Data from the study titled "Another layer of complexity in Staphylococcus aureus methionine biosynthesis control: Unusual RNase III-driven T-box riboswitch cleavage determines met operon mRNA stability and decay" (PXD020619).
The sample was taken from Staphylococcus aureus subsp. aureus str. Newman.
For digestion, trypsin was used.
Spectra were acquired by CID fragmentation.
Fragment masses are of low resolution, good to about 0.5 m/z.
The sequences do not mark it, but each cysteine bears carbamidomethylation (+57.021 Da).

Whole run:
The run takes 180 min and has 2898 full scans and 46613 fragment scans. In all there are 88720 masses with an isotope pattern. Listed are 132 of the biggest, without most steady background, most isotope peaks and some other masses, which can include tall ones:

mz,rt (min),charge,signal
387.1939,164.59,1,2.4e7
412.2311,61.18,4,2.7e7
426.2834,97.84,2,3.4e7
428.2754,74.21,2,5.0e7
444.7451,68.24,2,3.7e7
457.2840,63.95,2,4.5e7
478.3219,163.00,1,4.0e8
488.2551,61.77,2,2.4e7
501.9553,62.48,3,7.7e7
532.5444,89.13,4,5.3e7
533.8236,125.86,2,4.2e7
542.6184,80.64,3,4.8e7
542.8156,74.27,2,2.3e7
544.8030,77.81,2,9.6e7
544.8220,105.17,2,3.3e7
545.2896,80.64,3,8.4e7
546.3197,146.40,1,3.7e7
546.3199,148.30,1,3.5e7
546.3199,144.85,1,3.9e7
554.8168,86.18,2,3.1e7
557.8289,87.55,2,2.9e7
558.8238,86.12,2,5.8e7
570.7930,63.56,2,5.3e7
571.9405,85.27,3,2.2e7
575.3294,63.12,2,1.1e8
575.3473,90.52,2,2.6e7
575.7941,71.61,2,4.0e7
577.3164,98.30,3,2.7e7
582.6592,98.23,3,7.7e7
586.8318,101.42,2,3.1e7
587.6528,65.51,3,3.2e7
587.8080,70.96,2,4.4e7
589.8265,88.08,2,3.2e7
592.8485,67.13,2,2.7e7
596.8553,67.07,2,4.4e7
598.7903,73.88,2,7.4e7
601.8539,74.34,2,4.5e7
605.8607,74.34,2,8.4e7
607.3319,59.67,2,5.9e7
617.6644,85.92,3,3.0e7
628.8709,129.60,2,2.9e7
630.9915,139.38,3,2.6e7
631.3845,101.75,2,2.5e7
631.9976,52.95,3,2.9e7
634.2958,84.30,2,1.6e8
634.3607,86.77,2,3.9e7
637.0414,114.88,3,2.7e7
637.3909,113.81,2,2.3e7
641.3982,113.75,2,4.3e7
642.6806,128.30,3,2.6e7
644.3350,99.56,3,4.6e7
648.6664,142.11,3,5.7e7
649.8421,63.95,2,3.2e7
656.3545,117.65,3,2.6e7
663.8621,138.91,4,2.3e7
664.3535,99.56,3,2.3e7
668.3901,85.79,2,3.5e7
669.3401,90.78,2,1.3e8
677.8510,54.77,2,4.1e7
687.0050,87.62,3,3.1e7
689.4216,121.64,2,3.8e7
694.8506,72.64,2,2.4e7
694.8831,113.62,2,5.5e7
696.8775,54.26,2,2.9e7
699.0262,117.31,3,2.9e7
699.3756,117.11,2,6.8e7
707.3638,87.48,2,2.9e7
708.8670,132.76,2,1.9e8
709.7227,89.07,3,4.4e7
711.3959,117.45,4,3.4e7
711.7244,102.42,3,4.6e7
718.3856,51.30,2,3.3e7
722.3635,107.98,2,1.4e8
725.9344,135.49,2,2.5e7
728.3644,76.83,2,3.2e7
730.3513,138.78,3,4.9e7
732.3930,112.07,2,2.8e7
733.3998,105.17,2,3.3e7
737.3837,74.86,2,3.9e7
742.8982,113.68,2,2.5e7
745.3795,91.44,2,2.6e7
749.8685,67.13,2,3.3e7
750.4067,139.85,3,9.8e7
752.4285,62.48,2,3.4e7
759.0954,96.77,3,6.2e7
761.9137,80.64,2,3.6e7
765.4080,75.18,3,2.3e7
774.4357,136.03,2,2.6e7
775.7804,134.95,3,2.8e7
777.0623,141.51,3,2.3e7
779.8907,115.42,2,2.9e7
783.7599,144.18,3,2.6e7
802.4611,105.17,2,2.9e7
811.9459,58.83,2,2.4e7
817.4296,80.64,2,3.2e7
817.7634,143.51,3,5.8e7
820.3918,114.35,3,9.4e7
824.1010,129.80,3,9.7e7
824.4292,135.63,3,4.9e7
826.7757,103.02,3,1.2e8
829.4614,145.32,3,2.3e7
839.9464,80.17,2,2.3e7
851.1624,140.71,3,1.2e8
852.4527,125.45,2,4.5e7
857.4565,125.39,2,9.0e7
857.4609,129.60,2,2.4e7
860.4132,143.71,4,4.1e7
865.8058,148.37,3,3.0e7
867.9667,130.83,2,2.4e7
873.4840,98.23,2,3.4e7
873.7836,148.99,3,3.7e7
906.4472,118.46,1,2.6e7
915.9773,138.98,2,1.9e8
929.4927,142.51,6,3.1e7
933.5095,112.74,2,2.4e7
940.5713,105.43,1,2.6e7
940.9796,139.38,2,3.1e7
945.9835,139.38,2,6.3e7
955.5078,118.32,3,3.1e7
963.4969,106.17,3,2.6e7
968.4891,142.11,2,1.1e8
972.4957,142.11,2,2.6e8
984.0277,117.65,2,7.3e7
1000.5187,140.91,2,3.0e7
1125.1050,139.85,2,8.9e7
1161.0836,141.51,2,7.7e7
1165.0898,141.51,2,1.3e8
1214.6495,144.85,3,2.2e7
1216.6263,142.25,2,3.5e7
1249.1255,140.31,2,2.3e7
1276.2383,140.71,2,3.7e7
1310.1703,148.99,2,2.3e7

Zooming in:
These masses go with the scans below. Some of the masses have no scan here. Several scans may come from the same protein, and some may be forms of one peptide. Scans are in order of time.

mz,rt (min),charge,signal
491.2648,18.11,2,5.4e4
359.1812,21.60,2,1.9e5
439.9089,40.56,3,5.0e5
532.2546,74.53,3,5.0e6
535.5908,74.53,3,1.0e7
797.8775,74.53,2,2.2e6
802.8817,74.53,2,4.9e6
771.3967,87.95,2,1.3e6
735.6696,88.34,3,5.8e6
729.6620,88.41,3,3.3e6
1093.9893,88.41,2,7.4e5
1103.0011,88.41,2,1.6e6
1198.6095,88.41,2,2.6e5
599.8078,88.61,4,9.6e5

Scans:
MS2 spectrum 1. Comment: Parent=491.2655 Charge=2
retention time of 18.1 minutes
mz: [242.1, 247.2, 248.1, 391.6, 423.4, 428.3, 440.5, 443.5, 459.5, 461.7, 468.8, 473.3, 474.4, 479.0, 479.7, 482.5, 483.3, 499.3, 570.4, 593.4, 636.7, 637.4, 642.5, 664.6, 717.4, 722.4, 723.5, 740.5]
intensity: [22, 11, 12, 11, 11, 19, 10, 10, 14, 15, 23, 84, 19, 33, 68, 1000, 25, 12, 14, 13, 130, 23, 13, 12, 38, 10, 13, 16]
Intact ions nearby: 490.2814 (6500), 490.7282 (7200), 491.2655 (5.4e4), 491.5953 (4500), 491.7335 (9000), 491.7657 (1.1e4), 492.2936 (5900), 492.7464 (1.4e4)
Marked peaks: 242.1 (y2 +GR(+10.01)), 717.4 (y7), 483.3 (b4), 482.5 (precursor-H2O^2+)
Best candidate: QK(+8.01)FAAADGR(+10.01) (confidence 80%)
Protein: Large ribosomal subunit protein bL31B (rpmE2, A6QIW4), if the peptide is right

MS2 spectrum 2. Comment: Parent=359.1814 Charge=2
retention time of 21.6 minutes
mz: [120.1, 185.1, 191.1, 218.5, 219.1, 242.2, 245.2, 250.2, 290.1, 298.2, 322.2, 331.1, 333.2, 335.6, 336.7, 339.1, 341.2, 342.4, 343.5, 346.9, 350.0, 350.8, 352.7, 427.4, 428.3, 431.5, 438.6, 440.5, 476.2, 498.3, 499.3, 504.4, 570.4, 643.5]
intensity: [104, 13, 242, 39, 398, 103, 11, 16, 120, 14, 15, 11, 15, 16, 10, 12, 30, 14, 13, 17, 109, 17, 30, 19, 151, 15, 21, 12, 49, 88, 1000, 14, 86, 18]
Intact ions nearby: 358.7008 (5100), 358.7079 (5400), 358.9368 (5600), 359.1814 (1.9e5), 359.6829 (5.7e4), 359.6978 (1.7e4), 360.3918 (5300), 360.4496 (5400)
Marked peaks: 242.2 (y2 +GR(+10.01)), 428.3 (y4 +AD), 499.3 (y5 +A), 570.4 (y6 +A), 219.1 (b2 +FA), 290.1 (b3 +A), 476.2 (b5 +AD), 191.1 (a2), 350.0 (precursor-H2O^2+)
Best candidate: FAAADGR(+10.01) (confidence 99%)
Protein: Large ribosomal subunit protein bL31B (rpmE2, A6QIW4)

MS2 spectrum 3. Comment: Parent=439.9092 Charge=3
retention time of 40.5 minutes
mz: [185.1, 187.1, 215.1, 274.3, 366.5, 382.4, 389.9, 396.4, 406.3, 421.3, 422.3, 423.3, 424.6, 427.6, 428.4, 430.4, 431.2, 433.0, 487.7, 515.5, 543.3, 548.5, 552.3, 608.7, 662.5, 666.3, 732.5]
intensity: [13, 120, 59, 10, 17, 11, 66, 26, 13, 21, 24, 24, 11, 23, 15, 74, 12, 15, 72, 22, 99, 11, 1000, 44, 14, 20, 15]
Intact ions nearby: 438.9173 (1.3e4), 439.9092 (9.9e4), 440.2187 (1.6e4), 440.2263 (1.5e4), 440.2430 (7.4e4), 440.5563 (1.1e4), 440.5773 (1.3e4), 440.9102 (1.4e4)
Marked peaks: 487.7 (y8^2+), 552.3 (y9^2+ +E), 608.7 (y10^2+ +L), 215.1 (b2 +TL), 543.3 (y9-H2O^2+), 187.1 (a2)
Best candidate: TLEELPENAR(+10.01)K(+8.01) (confidence 99%)
Protein: Adenylosuccinate synthetase (purA, P65884)

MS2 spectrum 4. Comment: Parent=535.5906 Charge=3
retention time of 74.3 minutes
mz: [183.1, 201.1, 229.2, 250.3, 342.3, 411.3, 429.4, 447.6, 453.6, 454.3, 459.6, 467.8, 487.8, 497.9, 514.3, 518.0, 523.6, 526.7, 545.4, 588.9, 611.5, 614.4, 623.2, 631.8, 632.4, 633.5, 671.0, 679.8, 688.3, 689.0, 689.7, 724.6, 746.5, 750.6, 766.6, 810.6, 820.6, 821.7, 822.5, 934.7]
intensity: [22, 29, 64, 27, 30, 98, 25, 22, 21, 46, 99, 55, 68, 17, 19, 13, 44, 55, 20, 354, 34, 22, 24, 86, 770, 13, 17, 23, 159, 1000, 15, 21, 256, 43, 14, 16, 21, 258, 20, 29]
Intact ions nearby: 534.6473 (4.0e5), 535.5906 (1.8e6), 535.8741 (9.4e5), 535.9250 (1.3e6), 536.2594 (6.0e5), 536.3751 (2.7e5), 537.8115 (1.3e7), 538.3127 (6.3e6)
Marked peaks: 750.6 (y6), 487.8 (y8^2+ +SH), 545.4 (y9^2+ +D), 588.9 (y10^2+ +S), 689.0 (y12^2+ +IS), 459.6 (y12^3+), 746.5 (y13^2+ +D), 229.2 (b2 +LD), 342.3 (b3 +I), 429.4 (b4 +S), 411.3 (b4-H2O), 467.8 (b9-H2O^2+), 201.1 (a2)
Best candidate: LDISSDSHPFYTGR(+10.01) (confidence 99%)
Protein: Large ribosomal subunit protein bL31B (rpmE2, A6QIW4)

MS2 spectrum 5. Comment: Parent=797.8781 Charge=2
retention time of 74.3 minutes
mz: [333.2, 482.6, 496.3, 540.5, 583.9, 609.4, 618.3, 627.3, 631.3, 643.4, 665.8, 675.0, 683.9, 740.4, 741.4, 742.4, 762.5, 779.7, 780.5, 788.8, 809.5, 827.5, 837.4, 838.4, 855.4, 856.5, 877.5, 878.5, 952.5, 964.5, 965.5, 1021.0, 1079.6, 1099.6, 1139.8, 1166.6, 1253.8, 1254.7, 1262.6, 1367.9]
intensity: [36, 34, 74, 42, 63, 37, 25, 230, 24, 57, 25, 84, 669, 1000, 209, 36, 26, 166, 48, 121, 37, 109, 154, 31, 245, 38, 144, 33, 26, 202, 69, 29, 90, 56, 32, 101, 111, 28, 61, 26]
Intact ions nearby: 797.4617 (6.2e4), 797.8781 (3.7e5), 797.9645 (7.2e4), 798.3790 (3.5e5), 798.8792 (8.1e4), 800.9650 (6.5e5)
Relative to scan 4, this peptide measures about 10.01 Da lighter. Shifted by that mass, divided by the ion's charge: that scan's y6 to 740.4, y9^2+ to 540.5, y10^2+ to 583.9, y12^2+ to 683.9.
Marked peaks: 333.2 (y3 +TGR), 496.3 (y4 +Y), 643.4 (y5 +F), 740.4 (y6 +P), 877.5 (y7 +H), 964.5 (y8 +S), 1079.6 (y9 +D), 540.5 (y9^2+), 1166.6 (y10 +S), 583.9 (y10^2+), 1253.8 (y11 +S), 627.3 (y11^2+), 683.9 (y12^2+ +I), 631.3 (b6), 855.4 (b8 +SH), 952.5 (b9 +P), 1099.6 (b10 +F), 1262.6 (b11 +Y), 618.3 (y11-H2O^2+), 675.0 (y12-H2O^2+), 837.4 (b8-H2O), 827.5 (a8), 788.8 (precursor-H2O^2+), 856.5 (b8 iso1), 878.5 (y7 iso1), 965.5 (y8 iso1), 1254.7 (y11 iso1)
Best candidate: LDISSDSHPFYTGR (confidence 99%)
Protein: Large ribosomal subunit protein bL31B (rpmE2, A6QIW4)

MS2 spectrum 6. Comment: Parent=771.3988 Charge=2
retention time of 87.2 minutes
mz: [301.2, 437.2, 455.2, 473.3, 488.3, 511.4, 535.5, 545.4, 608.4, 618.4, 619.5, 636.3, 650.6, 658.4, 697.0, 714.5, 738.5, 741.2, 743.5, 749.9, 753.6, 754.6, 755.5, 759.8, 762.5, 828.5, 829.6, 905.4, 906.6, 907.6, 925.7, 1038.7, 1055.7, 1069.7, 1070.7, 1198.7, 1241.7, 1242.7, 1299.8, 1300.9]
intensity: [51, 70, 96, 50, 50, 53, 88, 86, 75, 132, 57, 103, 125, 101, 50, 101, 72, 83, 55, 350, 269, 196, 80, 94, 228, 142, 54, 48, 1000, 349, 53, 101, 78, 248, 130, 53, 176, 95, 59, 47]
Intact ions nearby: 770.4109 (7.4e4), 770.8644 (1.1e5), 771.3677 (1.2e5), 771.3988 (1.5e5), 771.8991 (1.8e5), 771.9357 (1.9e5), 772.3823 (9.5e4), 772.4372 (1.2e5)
Marked peaks: 511.4 (y4), 738.5 (y6 +NL), 906.6 (y8 +PA), 1069.7 (y9 +Y), 535.5 (y9^2+), 1198.7 (y10 +E), 1299.8 (y11 +T), 650.6 (y11^2+), 473.3 (b4), 636.3 (b5 +Y), 455.2 (b4-H2O), 618.4 (b5-H2O), 608.4 (a5), 762.5 (precursor-H2O^2+), 619.5 (b5-H2O iso1), 907.6 (y8 iso1), 1070.7 (y9 iso1), 1300.9 (y11 iso1)
Best candidate: EITEYPANLDQLK(+8.01) (confidence 99%)
Protein: Adenylosuccinate synthetase (purA, P65884)

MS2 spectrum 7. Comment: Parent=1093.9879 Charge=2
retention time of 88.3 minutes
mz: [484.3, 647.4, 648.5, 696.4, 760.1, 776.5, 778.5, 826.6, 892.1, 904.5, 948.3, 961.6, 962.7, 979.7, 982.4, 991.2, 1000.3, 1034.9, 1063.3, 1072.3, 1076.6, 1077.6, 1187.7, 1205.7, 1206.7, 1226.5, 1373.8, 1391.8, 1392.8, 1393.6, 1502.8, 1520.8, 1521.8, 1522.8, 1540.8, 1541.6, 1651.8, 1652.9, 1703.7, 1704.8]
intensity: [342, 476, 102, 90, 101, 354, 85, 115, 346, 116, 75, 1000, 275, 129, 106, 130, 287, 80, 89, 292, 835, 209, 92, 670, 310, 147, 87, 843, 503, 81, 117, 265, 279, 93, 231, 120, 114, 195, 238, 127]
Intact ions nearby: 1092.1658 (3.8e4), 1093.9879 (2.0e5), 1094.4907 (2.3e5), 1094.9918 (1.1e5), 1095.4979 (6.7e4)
Marked peaks: 484.3 (y4), 647.4 (y5 +Y), 776.5 (y6 +E), 904.5 (y7 +K), 961.6 (y8 +G), 1076.6 (y9 +D), 1205.7 (y10 +E), 1391.8 (y11 +W), 696.4 (y11^2+), 1520.8 (y12 +E), 1651.8 (y13 +M), 826.6 (y13^2+), 892.1 (y14^2+ +M), 1000.3 (y16^2+ +SE), 982.4 (b8), 1226.5 (b10 +ED), 1540.8 (b13 +GKE), 1703.7 (b14 +Y), 1187.7 (y10-H2O), 1373.8 (y11-H2O), 1502.8 (y12-H2O), 948.3 (y15-NH3^2+), 991.2 (y16-H2O^2+), 778.5 (b7-H2O), 648.5 (y5 iso1), 962.7 (y8 iso1), 1077.6 (y9 iso1), 1206.7 (y10 iso1), 1392.8 (y11 iso1), 1521.8 (y12 iso1), 1541.6 (b13 iso1), 1704.8 (b14 iso1)
Best candidate: TSSEMMEWEDGKEYPVIR (confidence 99%)
Protein: Large ribosomal subunit protein bL31B (rpmE2, A6QIW4)

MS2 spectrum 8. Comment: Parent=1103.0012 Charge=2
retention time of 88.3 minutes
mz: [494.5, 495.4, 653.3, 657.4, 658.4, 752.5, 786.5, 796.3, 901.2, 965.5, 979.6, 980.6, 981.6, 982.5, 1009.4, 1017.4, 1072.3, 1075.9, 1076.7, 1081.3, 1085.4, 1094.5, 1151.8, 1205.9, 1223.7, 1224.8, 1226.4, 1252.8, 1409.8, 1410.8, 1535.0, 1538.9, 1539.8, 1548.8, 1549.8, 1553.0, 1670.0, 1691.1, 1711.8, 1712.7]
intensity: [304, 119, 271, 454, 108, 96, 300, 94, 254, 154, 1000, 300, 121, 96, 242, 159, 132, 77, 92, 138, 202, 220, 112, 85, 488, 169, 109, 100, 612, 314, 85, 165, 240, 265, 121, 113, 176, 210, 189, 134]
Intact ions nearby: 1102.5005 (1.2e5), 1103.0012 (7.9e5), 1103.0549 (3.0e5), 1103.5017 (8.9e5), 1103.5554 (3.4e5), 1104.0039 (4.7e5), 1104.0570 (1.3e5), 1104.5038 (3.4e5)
Relative to scan 7, the neutral mass is about 18.03 Da heavier. Shifted by that mass: that scan's y8 to 979.6, y10 to 1223.7, y11 to 1409.8, y12 to 1538.9, y13 to 1670.0.
Marked peaks: 494.5 (y4), 657.4 (y5 +Y), 786.5 (y6 +E), 979.6 (y8 +GK(+8.01)), 1223.7 (y10 +ED), 1409.8 (y11 +W), 1538.9 (y12 +E), 1670.0 (y13 +M), 901.2 (y14^2+ +M), 965.5 (y15^2+ +E), 1009.4 (y16^2+ +S), 796.3 (b7), 1548.8 (b13), 1711.8 (b14 +Y), 1076.7 (y9-H2O), 495.4 (y4 iso1), 658.4 (y5 iso1), 980.6 (y8 iso1), 1224.8 (y10 iso1), 1410.8 (y11 iso1), 1549.8 (b13 iso1), 1712.7 (b14 iso1)
Best candidate: TSSEMMEWEDGK(+8.01)EYPVIR(+10.01) (confidence 99%)
Protein: Large ribosomal subunit protein bL31B (rpmE2, A6QIW4)

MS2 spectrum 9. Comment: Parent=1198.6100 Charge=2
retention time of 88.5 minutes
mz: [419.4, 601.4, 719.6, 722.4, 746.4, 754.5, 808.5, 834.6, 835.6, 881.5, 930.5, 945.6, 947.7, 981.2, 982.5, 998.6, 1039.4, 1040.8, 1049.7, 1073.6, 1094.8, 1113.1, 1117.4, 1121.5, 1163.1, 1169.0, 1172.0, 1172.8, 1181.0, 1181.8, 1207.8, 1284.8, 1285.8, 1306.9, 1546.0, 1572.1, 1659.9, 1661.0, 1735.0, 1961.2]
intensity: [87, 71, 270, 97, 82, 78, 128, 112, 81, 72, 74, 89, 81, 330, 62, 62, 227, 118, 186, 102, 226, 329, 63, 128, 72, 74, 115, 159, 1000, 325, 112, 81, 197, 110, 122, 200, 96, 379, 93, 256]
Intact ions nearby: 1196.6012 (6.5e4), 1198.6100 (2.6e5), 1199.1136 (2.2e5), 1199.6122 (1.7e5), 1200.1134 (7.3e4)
Marked peaks: 719.6 (y6), 834.6 (y7 +D), 947.7 (y8 +L), 1094.8 (y9 +F), 1207.8 (y10 +I), 1306.9 (y11 +V), 1572.1 (y13 +HQ), 1735.0 (y14 +Y), 1961.2 (y16 +PE), 981.2 (y16^2+), 1049.7 (y17^2+ +H), 601.4 (y5-NH3), 930.5 (y8-NH3), 1040.8 (y17-H2O^2+), 419.4 (b4-NH3), 808.5 (b7-NH3), 945.6 (b8-NH3), 1073.6 (b9-NH3), 1172.8 (b10-NH3), 1284.8 (b11-H2O), 1285.8 (b11-NH3), 1546.0 (b13-NH3), 1659.9 (b14-H2O), 1661.0 (b14-NH3)
Best candidate: QGIHPEYHQVIFLDTTTNFK(+8.01) (confidence 99%)
Protein: Large ribosomal subunit protein bL31B (rpmE2, A6QIW4)

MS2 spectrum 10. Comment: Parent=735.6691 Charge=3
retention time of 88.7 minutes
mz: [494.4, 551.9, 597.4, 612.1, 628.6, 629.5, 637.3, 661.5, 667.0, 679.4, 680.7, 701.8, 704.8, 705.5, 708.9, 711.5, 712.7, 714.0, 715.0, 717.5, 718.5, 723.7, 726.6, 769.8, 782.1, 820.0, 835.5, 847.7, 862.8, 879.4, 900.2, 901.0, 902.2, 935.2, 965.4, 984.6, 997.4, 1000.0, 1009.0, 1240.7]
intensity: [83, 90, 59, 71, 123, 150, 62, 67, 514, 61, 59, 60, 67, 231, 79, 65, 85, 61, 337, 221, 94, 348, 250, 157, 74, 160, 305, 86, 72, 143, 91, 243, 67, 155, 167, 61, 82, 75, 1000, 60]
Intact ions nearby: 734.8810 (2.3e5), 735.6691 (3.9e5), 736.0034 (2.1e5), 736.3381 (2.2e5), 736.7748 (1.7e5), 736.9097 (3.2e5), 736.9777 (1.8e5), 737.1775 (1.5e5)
The same neutral mass as scan 8, in a different charge state and at about the same time. The peaks in common include scan 8's y4, y14^2+, y15^2+ and y16^2+.
Marked peaks: 494.4 (y4), 705.5 (y11^2+), 769.8 (y12^2+ +E), 835.5 (y13^2+ +M), 901.0 (y14^2+ +M), 965.4 (y15^2+ +E), 1009.0 (y16^2+ +S), 1000.0 (y16-H2O^2+), 667.0 (b6 or y16-H2O^3+), 847.7 (b14-H2O^2+ or b14-NH3^2+)
Best candidate: TSSEMMEWEDGK(+8.01)EYPVIR(+10.01) (confidence 90%)
Protein: Large ribosomal subunit protein bL31B (rpmE2, A6QIW4)

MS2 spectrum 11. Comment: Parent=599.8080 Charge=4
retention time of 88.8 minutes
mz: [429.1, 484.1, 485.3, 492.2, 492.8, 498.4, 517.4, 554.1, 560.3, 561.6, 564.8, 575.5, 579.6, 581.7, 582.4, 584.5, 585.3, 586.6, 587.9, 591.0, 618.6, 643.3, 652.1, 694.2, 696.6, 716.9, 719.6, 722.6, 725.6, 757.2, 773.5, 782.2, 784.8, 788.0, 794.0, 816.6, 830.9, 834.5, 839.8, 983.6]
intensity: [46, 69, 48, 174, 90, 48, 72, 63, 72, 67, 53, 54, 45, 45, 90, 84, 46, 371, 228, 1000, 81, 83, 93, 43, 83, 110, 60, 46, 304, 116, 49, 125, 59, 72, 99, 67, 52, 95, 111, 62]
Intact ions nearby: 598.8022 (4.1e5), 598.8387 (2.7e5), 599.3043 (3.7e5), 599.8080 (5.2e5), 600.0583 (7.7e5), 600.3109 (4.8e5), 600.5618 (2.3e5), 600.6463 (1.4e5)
Marked peaks: 517.4 (y4), 618.6 (y5 +T), 719.6 (y6 +T), 834.5 (y7 +D), 757.2 (y19^3+), 652.1 (b11^2+), 725.6 (b12^2+ +F), 782.2 (b13^2+ +L), 839.8 (b14^2+ +D), 816.6 (y7-H2O), 586.6 (b10-H2O^2+)
Best candidate: QGIHPEYHQVIFLDTTTNFK(+8.01) (confidence 65%)
Protein: Large ribosomal subunit protein bL31B (rpmE2, A6QIW4), if the peptide is right

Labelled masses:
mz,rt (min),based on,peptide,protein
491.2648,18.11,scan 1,QK(+8.01)FAAADGR(+10.01) (uncertain),"rpmE2, if the peptide is right"
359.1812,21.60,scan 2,FAAADGR(+10.01),rpmE2
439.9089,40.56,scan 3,TLEELPENAR(+10.01)K(+8.01),purA
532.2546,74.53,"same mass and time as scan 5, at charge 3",LDISSDSHPFYTGR,rpmE2
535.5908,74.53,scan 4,LDISSDSHPFYTGR(+10.01),rpmE2
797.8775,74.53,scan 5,LDISSDSHPFYTGR,rpmE2
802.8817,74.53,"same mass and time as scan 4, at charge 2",LDISSDSHPFYTGR(+10.01),rpmE2
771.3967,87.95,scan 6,EITEYPANLDQLK(+8.01),purA
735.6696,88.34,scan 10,TSSEMMEWEDGK(+8.01)EYPVIR(+10.01),rpmE2
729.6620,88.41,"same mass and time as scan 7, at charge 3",TSSEMMEWEDGKEYPVIR,rpmE2
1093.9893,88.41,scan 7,TSSEMMEWEDGKEYPVIR,rpmE2
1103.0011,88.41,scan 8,TSSEMMEWEDGK(+8.01)EYPVIR(+10.01),rpmE2
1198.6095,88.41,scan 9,QGIHPEYHQVIFLDTTTNFK(+8.01),rpmE2
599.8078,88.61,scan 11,QGIHPEYHQVIFLDTTTNFK(+8.01) (uncertain),"rpmE2, if the peptide is right"

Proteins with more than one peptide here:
- Scans 2, 4, 5, 7, 8, 9 and 10: 4 peptides of Large ribosomal subunit protein bL31B (rpmE2, A6QIW4). These scans cover residues 3-22, 30-61 and 64-70 of its 84 residues. Scans 1 and 11 may belong here too.
- Scans 3 and 6: 2 peptides of Adenylosuccinate synthetase (purA, P65884). These scans cover residues 352-364 and 385-395 of its 427 residues.